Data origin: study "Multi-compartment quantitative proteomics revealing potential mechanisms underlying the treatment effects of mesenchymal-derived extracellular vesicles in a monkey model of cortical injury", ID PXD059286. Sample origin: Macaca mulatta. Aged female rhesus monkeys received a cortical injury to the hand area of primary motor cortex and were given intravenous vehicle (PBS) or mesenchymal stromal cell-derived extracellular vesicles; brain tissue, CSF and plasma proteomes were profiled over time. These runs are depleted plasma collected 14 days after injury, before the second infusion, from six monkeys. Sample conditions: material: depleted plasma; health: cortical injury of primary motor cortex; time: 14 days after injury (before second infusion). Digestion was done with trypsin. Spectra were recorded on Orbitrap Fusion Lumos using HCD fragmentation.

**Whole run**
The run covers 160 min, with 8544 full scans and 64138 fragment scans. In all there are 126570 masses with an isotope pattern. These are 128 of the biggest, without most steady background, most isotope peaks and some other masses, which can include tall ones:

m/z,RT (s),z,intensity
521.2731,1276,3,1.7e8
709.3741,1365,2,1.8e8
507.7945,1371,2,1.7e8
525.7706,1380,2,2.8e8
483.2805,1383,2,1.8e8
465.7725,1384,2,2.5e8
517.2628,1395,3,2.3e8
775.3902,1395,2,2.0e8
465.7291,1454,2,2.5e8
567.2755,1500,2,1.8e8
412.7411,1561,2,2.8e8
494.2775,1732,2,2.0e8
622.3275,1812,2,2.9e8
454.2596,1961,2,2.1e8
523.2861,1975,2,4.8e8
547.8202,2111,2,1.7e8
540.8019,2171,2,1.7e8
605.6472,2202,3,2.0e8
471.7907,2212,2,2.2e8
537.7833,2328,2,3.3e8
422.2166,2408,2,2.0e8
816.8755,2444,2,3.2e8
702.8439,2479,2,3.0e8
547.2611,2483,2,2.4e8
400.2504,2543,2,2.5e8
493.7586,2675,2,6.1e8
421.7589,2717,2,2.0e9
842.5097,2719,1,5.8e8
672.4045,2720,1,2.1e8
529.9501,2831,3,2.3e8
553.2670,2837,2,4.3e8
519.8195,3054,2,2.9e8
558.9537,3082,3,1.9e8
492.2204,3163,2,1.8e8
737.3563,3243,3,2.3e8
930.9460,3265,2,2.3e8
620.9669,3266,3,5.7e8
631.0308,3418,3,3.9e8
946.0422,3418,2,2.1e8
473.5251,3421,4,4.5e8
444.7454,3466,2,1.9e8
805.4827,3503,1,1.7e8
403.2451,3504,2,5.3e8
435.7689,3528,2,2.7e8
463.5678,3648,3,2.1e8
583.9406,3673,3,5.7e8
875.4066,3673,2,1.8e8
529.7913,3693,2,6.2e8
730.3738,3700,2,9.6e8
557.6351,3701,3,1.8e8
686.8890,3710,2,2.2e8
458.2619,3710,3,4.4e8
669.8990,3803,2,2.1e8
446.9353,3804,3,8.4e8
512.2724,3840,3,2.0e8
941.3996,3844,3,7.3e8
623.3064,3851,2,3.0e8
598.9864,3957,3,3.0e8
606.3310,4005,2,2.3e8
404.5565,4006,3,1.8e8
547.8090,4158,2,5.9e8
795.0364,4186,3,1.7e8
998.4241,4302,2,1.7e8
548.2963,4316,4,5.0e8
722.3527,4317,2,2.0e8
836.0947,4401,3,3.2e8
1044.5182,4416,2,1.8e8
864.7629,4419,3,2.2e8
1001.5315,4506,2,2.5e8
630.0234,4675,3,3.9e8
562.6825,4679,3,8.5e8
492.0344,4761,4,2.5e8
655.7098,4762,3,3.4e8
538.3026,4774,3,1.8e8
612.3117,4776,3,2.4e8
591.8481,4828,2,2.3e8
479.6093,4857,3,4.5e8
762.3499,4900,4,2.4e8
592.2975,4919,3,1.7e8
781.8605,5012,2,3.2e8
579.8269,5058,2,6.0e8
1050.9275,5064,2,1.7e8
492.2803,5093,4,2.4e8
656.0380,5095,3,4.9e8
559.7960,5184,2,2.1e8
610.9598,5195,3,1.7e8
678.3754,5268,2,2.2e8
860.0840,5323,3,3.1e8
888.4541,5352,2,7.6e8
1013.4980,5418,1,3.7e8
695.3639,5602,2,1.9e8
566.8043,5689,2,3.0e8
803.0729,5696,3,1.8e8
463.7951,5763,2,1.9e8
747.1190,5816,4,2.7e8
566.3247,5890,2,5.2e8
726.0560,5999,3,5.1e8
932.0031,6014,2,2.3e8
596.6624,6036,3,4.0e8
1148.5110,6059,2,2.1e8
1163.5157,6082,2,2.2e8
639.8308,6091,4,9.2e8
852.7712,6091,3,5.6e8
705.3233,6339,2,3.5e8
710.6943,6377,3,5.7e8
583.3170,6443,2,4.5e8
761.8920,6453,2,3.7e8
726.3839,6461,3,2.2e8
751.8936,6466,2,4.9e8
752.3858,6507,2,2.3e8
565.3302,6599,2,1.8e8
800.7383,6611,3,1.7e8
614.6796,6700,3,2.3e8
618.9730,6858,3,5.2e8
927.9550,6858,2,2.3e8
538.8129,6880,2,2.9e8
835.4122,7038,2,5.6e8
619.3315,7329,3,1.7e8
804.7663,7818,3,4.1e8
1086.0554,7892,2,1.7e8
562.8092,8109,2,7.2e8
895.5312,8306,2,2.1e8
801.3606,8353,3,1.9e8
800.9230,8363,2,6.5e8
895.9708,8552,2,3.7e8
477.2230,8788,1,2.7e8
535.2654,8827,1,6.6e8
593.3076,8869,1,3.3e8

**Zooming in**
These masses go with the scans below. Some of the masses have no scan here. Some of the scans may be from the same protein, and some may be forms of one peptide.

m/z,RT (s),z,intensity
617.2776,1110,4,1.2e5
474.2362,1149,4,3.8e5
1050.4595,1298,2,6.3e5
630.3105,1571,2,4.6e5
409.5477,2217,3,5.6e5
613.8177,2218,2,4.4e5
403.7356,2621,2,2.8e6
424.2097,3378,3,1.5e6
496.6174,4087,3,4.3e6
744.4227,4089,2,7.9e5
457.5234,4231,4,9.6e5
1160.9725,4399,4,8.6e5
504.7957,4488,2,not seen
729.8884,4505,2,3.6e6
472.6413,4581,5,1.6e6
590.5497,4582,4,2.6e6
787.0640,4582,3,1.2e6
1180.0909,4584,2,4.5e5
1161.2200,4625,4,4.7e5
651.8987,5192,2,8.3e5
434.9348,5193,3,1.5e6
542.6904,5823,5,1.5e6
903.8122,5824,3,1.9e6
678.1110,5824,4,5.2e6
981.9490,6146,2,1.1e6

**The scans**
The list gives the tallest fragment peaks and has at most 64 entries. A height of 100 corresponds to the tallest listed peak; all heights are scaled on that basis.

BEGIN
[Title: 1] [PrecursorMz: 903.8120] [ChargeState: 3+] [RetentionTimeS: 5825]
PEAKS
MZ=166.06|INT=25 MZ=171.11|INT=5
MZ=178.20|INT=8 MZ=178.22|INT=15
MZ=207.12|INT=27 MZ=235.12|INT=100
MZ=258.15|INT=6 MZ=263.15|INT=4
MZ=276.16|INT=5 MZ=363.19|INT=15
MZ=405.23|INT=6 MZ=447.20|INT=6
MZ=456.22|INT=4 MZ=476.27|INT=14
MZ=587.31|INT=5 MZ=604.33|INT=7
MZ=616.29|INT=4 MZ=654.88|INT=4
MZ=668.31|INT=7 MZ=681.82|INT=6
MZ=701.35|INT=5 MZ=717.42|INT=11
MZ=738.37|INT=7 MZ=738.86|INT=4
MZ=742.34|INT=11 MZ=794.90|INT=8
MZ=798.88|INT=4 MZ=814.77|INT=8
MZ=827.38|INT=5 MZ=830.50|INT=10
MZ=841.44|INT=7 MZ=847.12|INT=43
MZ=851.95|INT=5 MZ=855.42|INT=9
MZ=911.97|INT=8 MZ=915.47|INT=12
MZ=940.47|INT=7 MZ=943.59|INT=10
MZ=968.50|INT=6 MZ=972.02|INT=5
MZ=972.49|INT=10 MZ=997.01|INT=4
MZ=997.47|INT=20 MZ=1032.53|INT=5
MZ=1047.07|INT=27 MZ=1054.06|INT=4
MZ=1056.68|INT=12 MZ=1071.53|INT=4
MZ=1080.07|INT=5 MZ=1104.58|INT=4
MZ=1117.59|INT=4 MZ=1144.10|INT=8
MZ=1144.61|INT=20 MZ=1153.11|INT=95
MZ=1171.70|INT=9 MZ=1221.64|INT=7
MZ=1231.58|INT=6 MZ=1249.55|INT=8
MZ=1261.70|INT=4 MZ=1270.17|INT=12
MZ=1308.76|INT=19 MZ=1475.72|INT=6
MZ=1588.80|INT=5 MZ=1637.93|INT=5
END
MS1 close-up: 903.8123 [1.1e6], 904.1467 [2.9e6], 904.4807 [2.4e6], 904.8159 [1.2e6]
Top candidate: AVPHPDSRPDTIDHDLLLLQLSEK
Match probability: 99%
Other candidates: n/a
Protein: Complement factor D (CFD, F6YBP7)
Explained peaks: y2 = 276.16; y3 = 363.19; y4 = 476.27; y5 = 604.33; y6 = 717.42; y7 = 830.50; y8 = 943.59; y9 = 1056.68; y10 = 1171.70; y11 = 1308.76; y11(2+) = 654.88; y14 = 1637.93; y18(2+) = 1047.07; y19(2+) = 1104.58; y20(2+) = 1153.11; y21(2+) = 1221.64; y21(3+) = 814.77; y22(2+) = 1270.17; y22(3+) = 847.12; b2 = 171.11; b4 = 405.23; b13(2+) = 701.35; b15(2+) = 827.38; b17(2+) = 940.47; b18(2+) = 997.01; b20(2+) = 1117.59; y2-H2O = 258.15; y5-NH3 = 587.31; y20-H2O(2+) = 1144.10; y20-NH3(2+) = 1144.61; int. PH-CO = 207.12; int. PH = 235.12; int. PHPD = 447.20; int. PDSR = 456.22; int. PDSRPD = 668.31

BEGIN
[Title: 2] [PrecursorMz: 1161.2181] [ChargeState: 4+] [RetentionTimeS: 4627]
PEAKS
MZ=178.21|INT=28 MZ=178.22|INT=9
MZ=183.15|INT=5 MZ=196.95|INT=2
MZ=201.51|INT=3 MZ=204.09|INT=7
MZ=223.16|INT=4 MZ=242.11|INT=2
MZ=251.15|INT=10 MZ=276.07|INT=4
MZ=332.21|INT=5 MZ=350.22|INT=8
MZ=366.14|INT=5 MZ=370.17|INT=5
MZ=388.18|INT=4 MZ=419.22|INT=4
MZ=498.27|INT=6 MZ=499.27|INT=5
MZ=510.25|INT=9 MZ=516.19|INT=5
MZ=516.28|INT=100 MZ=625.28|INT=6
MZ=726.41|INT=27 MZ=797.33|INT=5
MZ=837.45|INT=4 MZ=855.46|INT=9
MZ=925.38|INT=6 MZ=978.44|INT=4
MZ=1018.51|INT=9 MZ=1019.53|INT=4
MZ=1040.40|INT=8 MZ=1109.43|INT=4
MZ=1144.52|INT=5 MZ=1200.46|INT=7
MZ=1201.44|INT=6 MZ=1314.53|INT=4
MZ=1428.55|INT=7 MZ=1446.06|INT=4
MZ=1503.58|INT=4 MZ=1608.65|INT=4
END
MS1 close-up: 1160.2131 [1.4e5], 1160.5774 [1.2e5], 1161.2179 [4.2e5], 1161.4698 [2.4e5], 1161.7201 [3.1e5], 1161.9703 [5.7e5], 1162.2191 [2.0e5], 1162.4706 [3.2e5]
Top candidate: HLVC[+57.0215]N[+0.9840]GDQDC[+57.0215]LDGSDEDDC[+57.0215]EDVRAIDEDC[+57.0215]SQYEPIPGSQK
Match probability: 90%
Other candidates: n/a
Protein: Complement C8 alpha chain (C8A, F6U5Q9)
Explained peaks: y4 = 419.22; y5 = 516.28; y7 = 726.41; y8 = 855.46; y9 = 1018.51; b2 = 251.15; b3 = 350.22; b4 = 510.25; b5 = 625.28; b7 = 797.33; b8 = 925.38; b9 = 1040.40; b10 = 1200.46; b12 = 1428.55; y5-H2O = 498.27; y8-H2O = 837.45; b3-H2O = 332.21; a2 = 223.16; int. PGS = 242.11; int. C[+57.0215]N[+0.9840] = 276.07; int. PGSQ = 370.17

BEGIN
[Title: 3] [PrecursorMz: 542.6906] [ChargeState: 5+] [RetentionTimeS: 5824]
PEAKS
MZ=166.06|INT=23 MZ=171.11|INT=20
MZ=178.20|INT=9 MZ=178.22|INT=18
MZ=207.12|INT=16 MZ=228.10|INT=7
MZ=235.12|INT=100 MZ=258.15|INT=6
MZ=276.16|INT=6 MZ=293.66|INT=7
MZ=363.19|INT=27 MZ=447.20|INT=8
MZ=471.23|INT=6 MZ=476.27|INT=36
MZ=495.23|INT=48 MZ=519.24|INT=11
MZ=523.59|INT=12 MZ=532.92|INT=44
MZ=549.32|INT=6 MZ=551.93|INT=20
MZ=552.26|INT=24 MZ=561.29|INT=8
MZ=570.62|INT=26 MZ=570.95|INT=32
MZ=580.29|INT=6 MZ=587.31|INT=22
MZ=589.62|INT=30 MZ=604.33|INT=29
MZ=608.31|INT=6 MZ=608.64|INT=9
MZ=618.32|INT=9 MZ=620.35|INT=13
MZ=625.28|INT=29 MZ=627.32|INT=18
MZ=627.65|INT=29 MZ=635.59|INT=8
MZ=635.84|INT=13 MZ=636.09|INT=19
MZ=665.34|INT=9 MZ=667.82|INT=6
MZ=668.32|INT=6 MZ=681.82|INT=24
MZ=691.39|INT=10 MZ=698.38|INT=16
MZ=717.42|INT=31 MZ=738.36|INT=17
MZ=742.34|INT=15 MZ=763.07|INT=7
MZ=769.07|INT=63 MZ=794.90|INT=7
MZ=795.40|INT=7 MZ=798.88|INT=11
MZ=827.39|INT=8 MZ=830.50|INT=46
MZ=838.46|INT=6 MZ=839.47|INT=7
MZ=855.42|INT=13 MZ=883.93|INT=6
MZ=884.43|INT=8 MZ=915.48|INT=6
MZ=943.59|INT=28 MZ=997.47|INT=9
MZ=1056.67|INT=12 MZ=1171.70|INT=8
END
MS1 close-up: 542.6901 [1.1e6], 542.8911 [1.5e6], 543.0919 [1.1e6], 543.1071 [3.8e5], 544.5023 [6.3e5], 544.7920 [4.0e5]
Same neutral mass as scan 1, in a different charge state and at about the same time. Recurring here: scan 1's y3, y4, y5, y6, y7, y8, y9 and y10.
Top candidate: AVPHPDSRPDTIDHDLLLLQLSEK
Match probability: 99%
Other candidates: n/a
Protein: Complement factor D (CFD, F6YBP7)
Explained peaks: y2 = 276.16; y3 = 363.19; y4 = 476.27; y5 = 604.33; y6 = 717.42; y7 = 830.50; y8 = 943.59; y9 = 1056.67; y10 = 1171.70; y18(3+) = 698.38; y20(3+) = 769.07; b2 = 171.11; b15(2+) = 827.39; b15(3+) = 551.93; b16(2+) = 883.93; b16(3+) = 589.62; b17(3+) = 627.32; y2-H2O = 258.15; y5-NH3 = 587.31; y5-H2O(2+) = 293.66; int. PHPD = 447.20; b15(3+) M+1 = 552.26; b17(3+) M+1 = 627.65; b16(2+) M+1 = 884.43

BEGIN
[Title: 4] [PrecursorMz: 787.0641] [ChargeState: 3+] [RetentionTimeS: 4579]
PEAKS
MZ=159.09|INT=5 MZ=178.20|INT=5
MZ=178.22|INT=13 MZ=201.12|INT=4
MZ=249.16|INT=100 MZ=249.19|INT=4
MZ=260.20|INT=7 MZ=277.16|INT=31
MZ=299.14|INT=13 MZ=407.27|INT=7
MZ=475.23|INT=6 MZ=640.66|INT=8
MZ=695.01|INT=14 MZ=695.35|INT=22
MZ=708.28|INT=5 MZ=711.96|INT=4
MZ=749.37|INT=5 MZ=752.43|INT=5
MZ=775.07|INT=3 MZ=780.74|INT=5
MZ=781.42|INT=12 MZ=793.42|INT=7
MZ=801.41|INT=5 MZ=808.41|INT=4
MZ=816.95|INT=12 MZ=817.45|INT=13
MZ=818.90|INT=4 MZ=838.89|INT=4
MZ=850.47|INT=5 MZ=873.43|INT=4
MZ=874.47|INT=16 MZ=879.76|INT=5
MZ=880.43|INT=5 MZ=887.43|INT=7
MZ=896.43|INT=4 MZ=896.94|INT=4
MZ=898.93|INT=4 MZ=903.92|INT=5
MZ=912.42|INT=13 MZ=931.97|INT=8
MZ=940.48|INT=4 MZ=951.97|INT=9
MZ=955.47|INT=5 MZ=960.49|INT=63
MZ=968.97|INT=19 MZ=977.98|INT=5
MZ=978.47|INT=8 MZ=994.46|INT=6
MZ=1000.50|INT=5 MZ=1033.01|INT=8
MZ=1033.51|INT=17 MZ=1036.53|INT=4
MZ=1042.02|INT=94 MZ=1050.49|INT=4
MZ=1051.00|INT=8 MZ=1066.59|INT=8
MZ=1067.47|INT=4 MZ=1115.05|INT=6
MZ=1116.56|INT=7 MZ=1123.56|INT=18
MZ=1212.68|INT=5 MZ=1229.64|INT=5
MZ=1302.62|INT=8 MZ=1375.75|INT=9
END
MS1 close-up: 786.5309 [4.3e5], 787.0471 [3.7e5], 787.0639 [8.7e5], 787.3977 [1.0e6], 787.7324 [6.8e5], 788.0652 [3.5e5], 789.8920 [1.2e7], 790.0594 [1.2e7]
Top candidate: LYYGDDEKYFRKPYNFLK
Match probability: 99%
Other candidates: n/a
Protein: Complement C8 alpha chain (C8A, F6U5Q9)
Explained peaks: y2 = 260.20; y3 = 407.27; y6 = 781.42; y9 = 1212.68; y10 = 1375.75; y11(2+) = 752.43; y12(2+) = 816.95; y13(2+) = 874.47; y14(2+) = 931.97; y15(2+) = 960.49; y15(3+) = 640.66; y16(2+) = 1042.02; y16(3+) = 695.01; y17(2+) = 1123.56; y17(3+) = 749.37; b2 = 277.16; b16(2+) = 1050.49; y15-NH3(2+) = 951.97; y16-H2O(2+) = 1033.01; y16-NH3(2+) = 1033.51; y17-NH3(2+) = 1115.05; a2 = 249.16; y16(3+) M+1 = 695.35; y12(2+) M+1 = 817.45; b16(2+) M+1 = 1051.00

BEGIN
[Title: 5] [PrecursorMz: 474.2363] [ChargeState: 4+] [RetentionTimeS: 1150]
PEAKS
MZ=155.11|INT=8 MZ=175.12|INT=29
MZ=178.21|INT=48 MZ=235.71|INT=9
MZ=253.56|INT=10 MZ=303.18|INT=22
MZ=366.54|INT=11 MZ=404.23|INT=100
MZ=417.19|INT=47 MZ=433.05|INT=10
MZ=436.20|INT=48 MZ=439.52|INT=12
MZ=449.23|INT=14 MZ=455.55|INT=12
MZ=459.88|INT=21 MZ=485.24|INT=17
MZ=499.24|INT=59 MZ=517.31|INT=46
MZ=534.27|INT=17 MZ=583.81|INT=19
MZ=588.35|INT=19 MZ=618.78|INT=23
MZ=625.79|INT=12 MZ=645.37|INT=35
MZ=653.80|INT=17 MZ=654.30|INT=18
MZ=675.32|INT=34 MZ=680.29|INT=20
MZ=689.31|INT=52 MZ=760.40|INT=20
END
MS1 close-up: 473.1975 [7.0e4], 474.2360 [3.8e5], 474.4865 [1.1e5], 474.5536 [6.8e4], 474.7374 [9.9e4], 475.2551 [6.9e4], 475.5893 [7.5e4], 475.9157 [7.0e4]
Top candidate: ATC[+57.0215]NRRTHHDGAITQR
Match probability: 99%
Other candidates: n/a
Protein: Complement factor D (CFD, F6YBP7)
Explained peaks: y1 = 175.12; y2 = 303.18; y3 = 404.23; y4 = 517.31; y5 = 588.35; y6 = 645.37; y7 = 760.40; y8(2+) = 449.23; b8(2+) = 499.24; b10(3+) = 417.19; b11(2+) = 653.80; b11(3+) = 436.20; b12(2+) = 689.31; b12(3+) = 459.88; b11(2+) M+1 = 654.30

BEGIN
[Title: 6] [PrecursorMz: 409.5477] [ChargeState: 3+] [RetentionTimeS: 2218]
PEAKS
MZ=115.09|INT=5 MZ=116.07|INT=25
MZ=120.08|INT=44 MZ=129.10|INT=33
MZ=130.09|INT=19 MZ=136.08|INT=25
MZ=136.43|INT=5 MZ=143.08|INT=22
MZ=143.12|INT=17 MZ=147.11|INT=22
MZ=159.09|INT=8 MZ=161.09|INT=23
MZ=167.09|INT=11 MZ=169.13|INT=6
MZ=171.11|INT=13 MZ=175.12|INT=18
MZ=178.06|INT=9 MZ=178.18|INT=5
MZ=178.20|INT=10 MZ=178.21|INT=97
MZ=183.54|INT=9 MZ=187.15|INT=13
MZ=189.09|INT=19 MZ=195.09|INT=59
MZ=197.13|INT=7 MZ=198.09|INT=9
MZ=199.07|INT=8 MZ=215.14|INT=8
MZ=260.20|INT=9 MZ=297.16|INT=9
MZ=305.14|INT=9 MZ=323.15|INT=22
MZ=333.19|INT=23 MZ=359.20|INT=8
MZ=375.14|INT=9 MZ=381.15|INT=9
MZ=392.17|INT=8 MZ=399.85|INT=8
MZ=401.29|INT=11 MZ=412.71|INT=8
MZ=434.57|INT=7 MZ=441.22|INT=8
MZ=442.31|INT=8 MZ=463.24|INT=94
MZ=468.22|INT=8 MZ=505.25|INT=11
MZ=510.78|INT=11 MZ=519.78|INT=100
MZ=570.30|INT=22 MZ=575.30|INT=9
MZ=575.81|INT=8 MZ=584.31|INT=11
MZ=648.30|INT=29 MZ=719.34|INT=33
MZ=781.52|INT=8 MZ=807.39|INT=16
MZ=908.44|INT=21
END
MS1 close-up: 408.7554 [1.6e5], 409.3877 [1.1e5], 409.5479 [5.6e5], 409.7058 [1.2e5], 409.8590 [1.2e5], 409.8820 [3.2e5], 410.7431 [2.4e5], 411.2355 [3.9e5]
Top candidate: STITYRSWGR
Match probability: 99%
Other candidates: n/a
Protein: Complement C8 alpha chain (C8A, F6U5Q9)
Explained peaks: y1 = 175.12; y4 = 505.25; y6(2+) = 412.71; y7(2+) = 463.24; y8(2+) = 519.78; y9(2+) = 570.30; b2 = 189.09; y6-NH3 = 807.39; y7-NH3 = 908.44; y8-H2O(2+) = 510.78; a2 = 161.09; imm. Y = 136.08; imm. W = 159.09

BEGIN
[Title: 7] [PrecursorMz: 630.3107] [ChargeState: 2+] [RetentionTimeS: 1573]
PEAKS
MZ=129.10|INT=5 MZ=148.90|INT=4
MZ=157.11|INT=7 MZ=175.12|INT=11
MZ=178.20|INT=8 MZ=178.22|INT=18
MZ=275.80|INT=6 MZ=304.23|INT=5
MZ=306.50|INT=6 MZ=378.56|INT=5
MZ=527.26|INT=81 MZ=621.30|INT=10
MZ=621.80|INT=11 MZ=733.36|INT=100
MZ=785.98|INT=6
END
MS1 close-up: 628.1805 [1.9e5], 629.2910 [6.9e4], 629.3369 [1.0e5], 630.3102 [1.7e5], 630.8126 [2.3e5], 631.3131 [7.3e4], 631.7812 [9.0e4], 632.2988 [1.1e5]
Top candidate: RSAPDPGFQER
Match probability: 60%
Other candidates: n/a
Protein: Dipeptidyl peptidase 2 (DPP7, H9EXB4), if the peptide is right
Explained peaks: y1 = 175.12; y6 = 733.36; b5 = 527.26; y1-H2O = 157.11; prec-H2O(2+) = 621.30; prec-NH3(2+) = 621.80

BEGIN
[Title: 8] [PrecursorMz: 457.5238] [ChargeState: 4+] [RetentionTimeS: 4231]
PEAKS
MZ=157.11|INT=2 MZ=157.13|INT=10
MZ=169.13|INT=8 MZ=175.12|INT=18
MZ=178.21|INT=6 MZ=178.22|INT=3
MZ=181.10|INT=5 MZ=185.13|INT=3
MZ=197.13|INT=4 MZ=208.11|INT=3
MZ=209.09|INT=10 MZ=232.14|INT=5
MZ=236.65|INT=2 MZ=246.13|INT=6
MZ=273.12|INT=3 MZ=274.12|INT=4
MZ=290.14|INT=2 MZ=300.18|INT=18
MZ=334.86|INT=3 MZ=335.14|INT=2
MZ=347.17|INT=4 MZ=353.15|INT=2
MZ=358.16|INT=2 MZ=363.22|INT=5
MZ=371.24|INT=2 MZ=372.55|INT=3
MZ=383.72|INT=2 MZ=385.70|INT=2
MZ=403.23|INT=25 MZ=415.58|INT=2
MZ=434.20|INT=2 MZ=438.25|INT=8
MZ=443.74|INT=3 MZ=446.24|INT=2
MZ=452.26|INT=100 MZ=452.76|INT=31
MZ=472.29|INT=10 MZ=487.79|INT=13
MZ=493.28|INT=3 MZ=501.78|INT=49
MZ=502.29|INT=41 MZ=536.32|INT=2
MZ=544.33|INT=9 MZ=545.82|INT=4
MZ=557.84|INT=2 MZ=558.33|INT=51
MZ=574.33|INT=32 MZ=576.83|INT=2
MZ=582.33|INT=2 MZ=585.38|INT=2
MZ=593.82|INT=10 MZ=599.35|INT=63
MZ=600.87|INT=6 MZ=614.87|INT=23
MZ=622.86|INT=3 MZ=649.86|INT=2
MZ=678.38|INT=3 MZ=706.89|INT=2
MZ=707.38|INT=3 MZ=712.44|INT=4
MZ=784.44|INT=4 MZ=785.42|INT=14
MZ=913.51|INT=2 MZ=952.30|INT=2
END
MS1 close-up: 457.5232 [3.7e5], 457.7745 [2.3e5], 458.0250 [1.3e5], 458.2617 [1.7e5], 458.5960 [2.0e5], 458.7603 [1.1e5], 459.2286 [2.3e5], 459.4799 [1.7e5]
Top candidate: RPDRLQHVLLPVLDR
Match probability: 99%
Other candidates: n/a
Protein: Complement factor D (CFD, F6YBP7)
Explained peaks: y1 = 175.12; y2 = 290.14; y3 = 403.23; y4 = 502.29; y5 = 599.35; y5(2+) = 300.18; y6 = 712.44; b6(2+) = 383.72; b7(2+) = 452.26; b8(2+) = 501.78; b8(3+) = 334.86; b9(2+) = 558.33; b9(3+) = 372.55; b10(2+) = 614.87; y1-H2O = 157.11; y2-NH3 = 273.12; y5-NH3 = 582.33; b7-NH3(2+) = 443.74; b8-NH3(2+) = 493.28; int. PV-CO = 169.13; int. PV = 197.13

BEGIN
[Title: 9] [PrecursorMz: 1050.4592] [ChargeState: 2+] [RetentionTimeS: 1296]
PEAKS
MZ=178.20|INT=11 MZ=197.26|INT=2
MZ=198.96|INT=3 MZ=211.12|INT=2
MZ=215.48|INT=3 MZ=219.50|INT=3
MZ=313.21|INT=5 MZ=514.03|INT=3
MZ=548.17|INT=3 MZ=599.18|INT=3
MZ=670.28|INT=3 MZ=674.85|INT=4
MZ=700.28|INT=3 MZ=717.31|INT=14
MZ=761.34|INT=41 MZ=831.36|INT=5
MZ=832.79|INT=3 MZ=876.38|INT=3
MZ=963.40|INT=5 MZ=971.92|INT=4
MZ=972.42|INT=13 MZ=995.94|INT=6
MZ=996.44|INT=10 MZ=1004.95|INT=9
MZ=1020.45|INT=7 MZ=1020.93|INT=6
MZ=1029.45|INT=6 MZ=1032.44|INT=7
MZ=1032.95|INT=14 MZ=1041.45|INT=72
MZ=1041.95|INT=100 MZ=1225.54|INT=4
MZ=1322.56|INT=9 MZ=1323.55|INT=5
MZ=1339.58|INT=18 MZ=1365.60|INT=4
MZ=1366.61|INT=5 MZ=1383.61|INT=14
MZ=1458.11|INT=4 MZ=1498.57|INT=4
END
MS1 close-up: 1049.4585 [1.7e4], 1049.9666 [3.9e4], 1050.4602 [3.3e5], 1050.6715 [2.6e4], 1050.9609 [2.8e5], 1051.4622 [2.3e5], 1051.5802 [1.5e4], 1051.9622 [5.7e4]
Top candidate: RREC[+57.0215]DNPAPQN[+0.9840]GGASC[+57.0215]PGR
Match probability: 75%
Other candidates: n/a
Protein: Complement C8 alpha chain (C8A, F6U5Q9), if the peptide is right
Explained peaks: y8 = 761.34; y14 = 1383.61; y18(2+) = 972.42; b2 = 313.21; b5 = 717.31; b6 = 831.36; b11 = 1339.58; b18(2+) = 963.40; y14-H2O = 1365.60; b11-NH3 = 1322.56; prec-H2O(2+) = 1041.45; prec-NH3(2+) = 1041.95; y14-H2O M+1 = 1366.61

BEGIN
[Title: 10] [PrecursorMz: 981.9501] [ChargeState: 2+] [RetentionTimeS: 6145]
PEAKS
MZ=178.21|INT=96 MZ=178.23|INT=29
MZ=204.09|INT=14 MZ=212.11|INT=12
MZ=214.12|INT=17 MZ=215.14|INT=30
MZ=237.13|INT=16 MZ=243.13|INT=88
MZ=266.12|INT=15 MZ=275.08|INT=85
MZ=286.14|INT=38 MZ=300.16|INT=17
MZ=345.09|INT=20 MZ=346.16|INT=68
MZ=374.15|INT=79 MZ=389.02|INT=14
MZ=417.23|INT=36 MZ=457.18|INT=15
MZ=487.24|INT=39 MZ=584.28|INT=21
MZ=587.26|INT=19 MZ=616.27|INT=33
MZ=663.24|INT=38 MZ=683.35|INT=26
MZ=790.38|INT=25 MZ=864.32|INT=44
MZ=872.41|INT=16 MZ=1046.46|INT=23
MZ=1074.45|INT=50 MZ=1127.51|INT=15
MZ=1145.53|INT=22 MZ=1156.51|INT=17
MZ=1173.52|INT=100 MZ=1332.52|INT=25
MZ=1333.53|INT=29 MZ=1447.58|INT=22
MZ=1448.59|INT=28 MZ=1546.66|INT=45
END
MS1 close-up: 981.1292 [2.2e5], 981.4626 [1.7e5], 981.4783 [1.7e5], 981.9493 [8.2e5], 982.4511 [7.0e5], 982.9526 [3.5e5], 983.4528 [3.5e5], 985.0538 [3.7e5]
Top candidate: DSC[+57.0215]KGDSGGPLVC[+57.0215]GGVLEGV
Match probability: 90%
Other candidates: n/a
Protein: Complement factor D (CFD, F6YBP7)
Explained peaks: y4 = 417.23; y8 = 790.38; b6 = 663.24; b9 = 864.32; b11 = 1074.45; b12 = 1173.52; b12(2+) = 587.26; b13 = 1333.53; b15 = 1447.58; b16 = 1546.66; y3-H2O = 286.14; y18-NH3(2+) = 872.41; b3-H2O = 345.09; b12-NH3 = 1156.51; a11 = 1046.46; a12 = 1145.53; int. GGV = 214.12; int. C[+57.0215]GG = 275.08; int. LEG = 300.16; int. C[+57.0215]KG = 346.16; int. VC[+57.0215]GG = 374.15; b15 M+1 = 1448.59

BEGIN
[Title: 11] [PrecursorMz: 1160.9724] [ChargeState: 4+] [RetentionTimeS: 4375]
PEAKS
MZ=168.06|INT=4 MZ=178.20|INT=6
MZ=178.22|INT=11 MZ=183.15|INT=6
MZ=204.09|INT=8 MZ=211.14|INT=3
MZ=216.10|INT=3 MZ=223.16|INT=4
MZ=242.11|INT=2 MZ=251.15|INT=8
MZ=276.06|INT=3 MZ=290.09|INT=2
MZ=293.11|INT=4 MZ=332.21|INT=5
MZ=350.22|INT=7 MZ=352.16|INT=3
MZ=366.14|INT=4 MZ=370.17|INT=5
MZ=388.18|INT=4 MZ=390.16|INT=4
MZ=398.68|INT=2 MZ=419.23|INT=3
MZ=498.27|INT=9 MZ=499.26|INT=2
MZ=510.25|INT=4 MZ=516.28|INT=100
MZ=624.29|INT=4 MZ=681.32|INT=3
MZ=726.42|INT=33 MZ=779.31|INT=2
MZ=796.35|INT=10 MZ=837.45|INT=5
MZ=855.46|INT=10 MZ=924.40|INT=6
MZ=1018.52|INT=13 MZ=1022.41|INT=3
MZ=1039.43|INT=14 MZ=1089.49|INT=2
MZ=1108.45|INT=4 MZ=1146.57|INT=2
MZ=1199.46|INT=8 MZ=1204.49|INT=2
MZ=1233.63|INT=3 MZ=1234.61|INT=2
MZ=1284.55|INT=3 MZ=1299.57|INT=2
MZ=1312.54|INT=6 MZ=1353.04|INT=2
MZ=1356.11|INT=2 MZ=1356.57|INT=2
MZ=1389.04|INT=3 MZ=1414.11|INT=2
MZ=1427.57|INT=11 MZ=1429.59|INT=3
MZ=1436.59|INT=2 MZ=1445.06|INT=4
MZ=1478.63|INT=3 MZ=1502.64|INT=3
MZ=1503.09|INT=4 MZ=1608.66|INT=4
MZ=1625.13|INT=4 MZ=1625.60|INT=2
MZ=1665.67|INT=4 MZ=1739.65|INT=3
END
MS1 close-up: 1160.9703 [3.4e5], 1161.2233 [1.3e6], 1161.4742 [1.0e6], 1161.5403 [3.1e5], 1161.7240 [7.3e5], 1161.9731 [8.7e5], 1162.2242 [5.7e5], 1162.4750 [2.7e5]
Compared with scan 2, the neutral mass is about 0.98 Da lighter. Recurring here: that scan's b2, b3, b4, y4, y5, y7, y8 and y9. Shifted by that mass: that scan's b5 to 624.29, b7 to 796.35, b8 to 924.40, b9 to 1039.43, b10 to 1199.46.
Top candidate: HLVC[+57.0215]NGDQDC[+57.0215]LDGSDEDDC[+57.0215]EDVRAIDEDC[+57.0215]SQYEPIPGSQK
Match probability: 99%
Other candidates: n/a
Protein: Complement C8 alpha chain (C8A, F6U5Q9)
Explained peaks: y4 = 419.23; y5 = 516.28; y7 = 726.42; y8 = 855.46; y9 = 1018.52; y10 = 1146.57; y11 = 1233.63; b2 = 251.15; b3 = 350.22; b4 = 510.25; b5 = 624.29; b6 = 681.32; b7 = 796.35; b7(2+) = 398.68; b8 = 924.40; b9 = 1039.43; b10 = 1199.46; b11 = 1312.54; b12 = 1427.57; b25(2+) = 1445.06; y5-H2O = 498.27; y5-NH3 = 499.26; y8-H2O = 837.45; b3-H2O = 332.21; b7-NH3 = 779.31; b7-NH3(2+) = 390.16; b9-NH3 = 1022.41; b30-NH3(2+) = 1739.65; a2 = 223.16; a11 = 1284.55; int. PI-CO = 183.15; int. PI = 211.14; int. DC[+57.0215] = 276.06; int. YE = 293.11; int. PGSQ = 370.17

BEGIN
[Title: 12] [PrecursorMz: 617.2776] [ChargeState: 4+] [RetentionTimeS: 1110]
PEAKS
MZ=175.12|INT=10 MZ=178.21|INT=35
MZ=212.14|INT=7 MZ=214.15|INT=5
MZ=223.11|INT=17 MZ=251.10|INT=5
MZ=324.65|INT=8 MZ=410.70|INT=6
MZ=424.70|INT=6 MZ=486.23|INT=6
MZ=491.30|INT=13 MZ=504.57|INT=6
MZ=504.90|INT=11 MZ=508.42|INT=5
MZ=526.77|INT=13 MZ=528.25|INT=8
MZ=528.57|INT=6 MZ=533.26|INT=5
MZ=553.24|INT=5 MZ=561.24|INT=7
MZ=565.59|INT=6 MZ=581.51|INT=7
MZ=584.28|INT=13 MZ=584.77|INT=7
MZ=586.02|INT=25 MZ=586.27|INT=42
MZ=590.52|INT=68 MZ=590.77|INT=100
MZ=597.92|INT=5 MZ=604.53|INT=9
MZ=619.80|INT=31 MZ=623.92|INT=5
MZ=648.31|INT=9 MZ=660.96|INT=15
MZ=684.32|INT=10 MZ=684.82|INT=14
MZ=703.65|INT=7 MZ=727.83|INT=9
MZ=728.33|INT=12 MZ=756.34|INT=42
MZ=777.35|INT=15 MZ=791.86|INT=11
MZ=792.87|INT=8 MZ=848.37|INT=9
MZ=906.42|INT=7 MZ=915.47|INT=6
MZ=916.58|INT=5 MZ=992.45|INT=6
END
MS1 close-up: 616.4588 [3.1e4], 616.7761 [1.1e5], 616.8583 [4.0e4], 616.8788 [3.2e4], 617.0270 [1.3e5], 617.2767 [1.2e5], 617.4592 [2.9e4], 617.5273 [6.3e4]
Top candidate: unassigned

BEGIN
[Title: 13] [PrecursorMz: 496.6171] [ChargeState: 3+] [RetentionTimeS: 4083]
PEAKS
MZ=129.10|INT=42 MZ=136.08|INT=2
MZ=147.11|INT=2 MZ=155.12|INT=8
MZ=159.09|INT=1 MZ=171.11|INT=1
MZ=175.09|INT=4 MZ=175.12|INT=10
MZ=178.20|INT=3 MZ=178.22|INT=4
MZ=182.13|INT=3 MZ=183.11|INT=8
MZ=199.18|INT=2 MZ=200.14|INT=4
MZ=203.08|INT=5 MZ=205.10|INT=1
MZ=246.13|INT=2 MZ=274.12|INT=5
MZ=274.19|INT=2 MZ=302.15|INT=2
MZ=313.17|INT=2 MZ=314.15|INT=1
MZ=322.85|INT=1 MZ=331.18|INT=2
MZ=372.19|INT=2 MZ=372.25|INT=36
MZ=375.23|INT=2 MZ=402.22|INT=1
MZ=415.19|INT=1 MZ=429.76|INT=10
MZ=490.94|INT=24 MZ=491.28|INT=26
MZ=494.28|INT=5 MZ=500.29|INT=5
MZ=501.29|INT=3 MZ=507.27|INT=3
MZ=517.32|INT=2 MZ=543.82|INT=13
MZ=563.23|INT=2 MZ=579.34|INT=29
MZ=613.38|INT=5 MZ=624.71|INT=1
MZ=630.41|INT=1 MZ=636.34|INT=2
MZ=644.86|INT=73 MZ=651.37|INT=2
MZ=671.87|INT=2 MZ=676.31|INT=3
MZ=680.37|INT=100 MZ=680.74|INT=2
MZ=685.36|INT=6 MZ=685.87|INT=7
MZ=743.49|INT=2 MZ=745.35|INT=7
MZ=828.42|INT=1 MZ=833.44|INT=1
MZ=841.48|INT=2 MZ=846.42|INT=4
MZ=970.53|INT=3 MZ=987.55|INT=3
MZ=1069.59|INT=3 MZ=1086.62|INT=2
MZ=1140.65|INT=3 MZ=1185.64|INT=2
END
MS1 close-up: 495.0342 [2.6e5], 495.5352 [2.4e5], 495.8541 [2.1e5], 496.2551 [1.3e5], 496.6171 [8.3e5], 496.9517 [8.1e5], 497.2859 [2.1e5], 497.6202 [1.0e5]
Top candidate: KAMAVEDIISRVR
Match probability: 99%
Other candidates: n/a
Protein: Complement C8 alpha chain (C8A, F6U5Q9)
Explained peaks: y1 = 175.12; y2 = 274.19; y4 = 517.32; y5 = 630.41; y6 = 743.49; y6(2+) = 372.25; y7(2+) = 429.76; y8 = 987.55; y8(2+) = 494.28; y9 = 1086.62; y9(2+) = 543.82; y10(2+) = 579.34; y11(2+) = 644.86; y12(2+) = 680.37; b2 = 200.14; b3 = 331.18; b4 = 402.22; b5 = 501.29; b7 = 745.35; y4-NH3 = 500.29; y5-NH3 = 613.38; y7-NH3 = 841.48; y8-NH3 = 970.53; y9-NH3 = 1069.59; y10-NH3 = 1140.65; y11-NH3(2+) = 636.34; y12-NH3(2+) = 671.87; b2-H2O = 182.13; b2-NH3 = 183.11; b3-H2O = 313.17; b3-NH3 = 314.15; prec-NH3(3+) = 490.94; int. AV = 171.11; int. AM-CO = 175.09; int. AM = 203.08; int. AMA = 274.12; int. MAV = 302.15; prec-NH3(3+) M+1 = 491.28

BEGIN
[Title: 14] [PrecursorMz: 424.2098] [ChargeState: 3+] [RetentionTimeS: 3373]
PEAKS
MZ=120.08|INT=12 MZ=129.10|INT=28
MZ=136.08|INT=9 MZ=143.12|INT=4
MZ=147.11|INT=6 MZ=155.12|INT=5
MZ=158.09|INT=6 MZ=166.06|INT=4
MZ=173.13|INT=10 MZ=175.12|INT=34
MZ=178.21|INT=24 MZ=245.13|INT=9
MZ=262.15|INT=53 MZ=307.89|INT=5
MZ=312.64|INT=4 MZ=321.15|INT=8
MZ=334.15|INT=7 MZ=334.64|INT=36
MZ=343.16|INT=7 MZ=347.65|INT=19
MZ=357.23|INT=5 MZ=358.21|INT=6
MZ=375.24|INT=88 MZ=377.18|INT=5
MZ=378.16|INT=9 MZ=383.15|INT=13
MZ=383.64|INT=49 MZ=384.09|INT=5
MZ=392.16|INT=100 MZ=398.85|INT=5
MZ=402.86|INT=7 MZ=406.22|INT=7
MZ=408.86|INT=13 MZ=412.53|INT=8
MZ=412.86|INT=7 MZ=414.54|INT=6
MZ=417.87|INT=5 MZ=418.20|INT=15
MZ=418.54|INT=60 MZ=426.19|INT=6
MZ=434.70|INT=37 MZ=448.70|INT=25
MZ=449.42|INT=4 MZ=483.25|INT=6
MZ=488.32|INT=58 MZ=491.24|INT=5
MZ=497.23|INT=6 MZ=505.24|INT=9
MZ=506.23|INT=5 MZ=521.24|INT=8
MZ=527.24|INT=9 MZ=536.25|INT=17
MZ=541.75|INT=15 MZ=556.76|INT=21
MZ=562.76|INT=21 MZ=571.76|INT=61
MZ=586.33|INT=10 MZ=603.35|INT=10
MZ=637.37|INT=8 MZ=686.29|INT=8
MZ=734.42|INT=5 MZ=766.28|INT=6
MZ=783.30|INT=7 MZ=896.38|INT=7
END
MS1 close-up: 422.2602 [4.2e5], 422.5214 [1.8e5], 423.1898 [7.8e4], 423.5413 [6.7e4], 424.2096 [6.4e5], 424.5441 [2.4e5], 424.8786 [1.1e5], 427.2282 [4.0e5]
Compared with scan 13, the neutral mass is about 217.22 Da lighter. Recurring here: that scan's y1. Shifted by that mass, divided by the ion's charge: scan 13's y11(2+) to 536.25 (y9(2+) here), y12(2+) to 571.76 (y10(2+) here).
Top candidate: KAMAVEDIISR with a calcium ion in place of two protons (+37.947 Da); the site is not settled
Match probability: 90%
Other candidates: n/a
Protein: Complement C8 alpha chain (C8A, F6U5Q9)
Explained peaks: y1 = 175.12; y2 = 262.15; y3 = 375.24; y4 = 488.32; y5 = 603.35; y9(2+) = 536.25; y10(2+) = 571.76; b6(2+) = 334.64; b7 = 783.30; b7(2+) = 392.16; b8 = 896.38; b8(2+) = 448.70; b9(2+) = 505.24; y1-NH3 = 158.09; y2-NH3 = 245.13; y3-H2O = 357.23; y3-NH3 = 358.21; y5-NH3 = 586.33; y9-H2O(2+) = 527.24; y10-H2O(2+) = 562.76; b7-NH3 = 766.28; b7-H2O(2+) = 383.15; b7-NH3(2+) = 383.64; prec-H2O(3+) = 418.20; prec-NH3(3+) = 418.54

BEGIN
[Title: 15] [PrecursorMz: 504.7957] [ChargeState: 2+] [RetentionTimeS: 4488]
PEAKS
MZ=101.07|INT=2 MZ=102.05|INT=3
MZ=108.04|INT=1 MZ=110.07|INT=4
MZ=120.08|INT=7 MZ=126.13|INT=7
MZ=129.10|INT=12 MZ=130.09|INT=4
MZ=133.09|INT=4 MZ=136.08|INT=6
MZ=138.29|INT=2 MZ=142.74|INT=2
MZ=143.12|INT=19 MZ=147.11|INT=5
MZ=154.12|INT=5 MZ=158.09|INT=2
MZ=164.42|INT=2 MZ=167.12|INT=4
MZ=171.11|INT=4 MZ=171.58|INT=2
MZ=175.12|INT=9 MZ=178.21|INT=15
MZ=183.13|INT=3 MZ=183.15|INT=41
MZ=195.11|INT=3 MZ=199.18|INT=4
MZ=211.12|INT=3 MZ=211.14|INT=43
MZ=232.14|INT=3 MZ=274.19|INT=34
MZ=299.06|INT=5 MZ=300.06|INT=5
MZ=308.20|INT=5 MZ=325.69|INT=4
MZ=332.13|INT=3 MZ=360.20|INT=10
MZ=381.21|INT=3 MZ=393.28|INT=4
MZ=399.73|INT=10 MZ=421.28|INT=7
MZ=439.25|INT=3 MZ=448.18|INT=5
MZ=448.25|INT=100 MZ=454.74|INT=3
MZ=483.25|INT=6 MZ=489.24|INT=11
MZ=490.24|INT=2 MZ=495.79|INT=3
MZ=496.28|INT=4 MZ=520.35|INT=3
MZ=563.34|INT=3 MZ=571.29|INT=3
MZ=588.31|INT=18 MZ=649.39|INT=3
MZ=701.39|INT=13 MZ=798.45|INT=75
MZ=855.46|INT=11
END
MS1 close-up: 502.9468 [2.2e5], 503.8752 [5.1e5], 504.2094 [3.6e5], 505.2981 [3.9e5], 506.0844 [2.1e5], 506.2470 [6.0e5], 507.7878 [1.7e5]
Top candidate: LPPLGLGEGR
Match probability: 99%
Other candidates: n/a
Protein: Aconitate hydratase, mitochondrial (ACO2, A0A1D5RC78)
Explained peaks: y1 = 175.12; y2 = 232.14; y6 = 588.31; y7 = 701.39; y8 = 798.45; y8(2+) = 399.73; y9(2+) = 448.25; b2 = 211.14; b3 = 308.20; b4 = 421.28; y1-NH3 = 158.09; y9-H2O(2+) = 439.25; a2 = 183.15; prec-H2O(2+) = 495.79; int. LG-CO = 143.12; int. PP-CO = 167.12; int. LG = 171.11; int. PP = 195.11; imm. E = 102.05

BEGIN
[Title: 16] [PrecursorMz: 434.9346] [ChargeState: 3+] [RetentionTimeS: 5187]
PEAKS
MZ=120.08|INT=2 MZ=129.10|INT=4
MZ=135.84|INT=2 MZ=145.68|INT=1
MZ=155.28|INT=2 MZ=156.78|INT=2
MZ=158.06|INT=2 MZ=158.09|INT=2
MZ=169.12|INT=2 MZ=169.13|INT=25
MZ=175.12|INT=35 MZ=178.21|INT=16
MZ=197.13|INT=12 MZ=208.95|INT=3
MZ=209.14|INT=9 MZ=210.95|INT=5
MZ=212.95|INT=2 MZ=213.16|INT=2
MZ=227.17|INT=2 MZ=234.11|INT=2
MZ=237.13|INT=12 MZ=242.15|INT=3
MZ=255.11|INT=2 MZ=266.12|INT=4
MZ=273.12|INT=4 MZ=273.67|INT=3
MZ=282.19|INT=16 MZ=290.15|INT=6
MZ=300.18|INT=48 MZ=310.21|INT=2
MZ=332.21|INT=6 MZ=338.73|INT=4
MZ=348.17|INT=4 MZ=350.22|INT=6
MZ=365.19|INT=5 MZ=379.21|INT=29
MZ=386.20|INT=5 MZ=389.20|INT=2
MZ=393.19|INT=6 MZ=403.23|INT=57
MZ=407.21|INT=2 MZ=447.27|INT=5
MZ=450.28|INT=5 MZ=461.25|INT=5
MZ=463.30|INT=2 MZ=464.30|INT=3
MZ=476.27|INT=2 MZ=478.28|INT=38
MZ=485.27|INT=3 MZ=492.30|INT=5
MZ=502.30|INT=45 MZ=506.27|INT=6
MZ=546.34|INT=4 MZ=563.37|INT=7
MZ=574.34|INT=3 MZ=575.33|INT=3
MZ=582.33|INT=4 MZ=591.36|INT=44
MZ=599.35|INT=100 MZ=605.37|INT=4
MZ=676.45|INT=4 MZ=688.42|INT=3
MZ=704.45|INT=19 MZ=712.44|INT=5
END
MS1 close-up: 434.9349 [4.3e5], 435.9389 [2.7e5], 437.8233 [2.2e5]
Against scan 8, this peptide measures about 524.28 Da lighter. Recurring here: that scan's y1, y2, y3, y4, y5, y5(2+) and y6.
Top candidate: LQHVLLPVLDR
Match probability: 99%
Other candidates: n/a
Protein: Complement factor D (CFD, F6YBP7)
Explained peaks: y1 = 175.12; y2 = 290.15; y3 = 403.23; y4 = 502.30; y5 = 599.35; y5(2+) = 300.18; y6 = 712.44; b2 = 242.15; b3 = 379.21; b4 = 478.28; b5 = 591.36; b6 = 704.45; y1-NH3 = 158.09; y2-NH3 = 273.12; y3-NH3 = 386.20; y5-NH3 = 582.33; b4-NH3 = 461.25; a4 = 450.28; a5 = 563.37; a6 = 676.45; int. PV-CO = 169.13; int. PV = 197.13; int. HV-CO = 209.14; int. VL = 213.16; int. LL = 227.17; int. HV = 237.13; int. QH = 266.12; int. LPV = 310.21; int. HVL = 350.22; int. QHV = 365.19; int. HVLL = 463.30

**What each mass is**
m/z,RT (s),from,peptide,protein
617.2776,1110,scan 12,unassigned,-
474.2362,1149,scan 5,ATC[+57.0215]NRRTHHDGAITQR,CFD
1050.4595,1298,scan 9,RREC[+57.0215]DNPAPQN[+0.9840]GGASC[+57.0215]PGR (uncertain),"C8A, if the peptide is right"
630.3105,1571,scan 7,RSAPDPGFQER (uncertain),"DPP7, if the peptide is right"
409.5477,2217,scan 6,STITYRSWGR,C8A
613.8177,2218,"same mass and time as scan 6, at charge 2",STITYRSWGR,C8A
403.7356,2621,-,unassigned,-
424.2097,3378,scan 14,"KAMAVEDIISR, carrying a calcium ion in place of two protons (+37.947 Da) at an undetermined site",C8A
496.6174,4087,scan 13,KAMAVEDIISRVR,C8A
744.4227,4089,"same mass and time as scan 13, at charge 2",KAMAVEDIISRVR,C8A
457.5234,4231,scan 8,RPDRLQHVLLPVLDR,CFD
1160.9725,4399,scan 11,HLVC[+57.0215]NGDQDC[+57.0215]LDGSDEDDC[+57.0215]EDVRAIDEDC[+57.0215]SQYEPIPGSQK,C8A
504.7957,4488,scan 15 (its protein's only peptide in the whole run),LPPLGLGEGR,ACO2 (rests on one peptide)
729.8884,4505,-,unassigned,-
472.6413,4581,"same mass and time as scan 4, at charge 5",LYYGDDEKYFRKPYNFLK,C8A
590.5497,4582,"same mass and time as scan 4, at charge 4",LYYGDDEKYFRKPYNFLK,C8A
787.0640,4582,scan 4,LYYGDDEKYFRKPYNFLK,C8A
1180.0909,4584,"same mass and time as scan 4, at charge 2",LYYGDDEKYFRKPYNFLK,C8A
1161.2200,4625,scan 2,HLVC[+57.0215]N[+0.9840]GDQDC[+57.0215]LDGSDEDDC[+57.0215]EDVRAIDEDC[+57.0215]SQYEPIPGSQK,C8A
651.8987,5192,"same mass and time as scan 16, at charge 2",LQHVLLPVLDR,CFD
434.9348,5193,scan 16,LQHVLLPVLDR,CFD
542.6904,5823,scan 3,AVPHPDSRPDTIDHDLLLLQLSEK,CFD
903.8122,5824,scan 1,AVPHPDSRPDTIDHDLLLLQLSEK,CFD
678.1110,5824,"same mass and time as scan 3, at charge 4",AVPHPDSRPDTIDHDLLLLQLSEK,CFD
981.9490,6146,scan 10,DSC[+57.0215]KGDSGGPLVC[+57.0215]GGVLEGV,CFD

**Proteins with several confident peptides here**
- Scans 1, 3, 5, 8, 10 and 16: 5 peptides of Complement factor D (CFD, F6YBP7). These scans cover residues 107-130, 169-199 and 209-228 of its 260 residues.
- Scans 2, 4, 6, 11, 13 and 14: 5 peptides of Complement C8 alpha chain (C8A, F6U5Q9). These scans cover residues 112-151, 197-214, 412-424 and 439-448 of its 584 residues. Scan 9 may belong here too.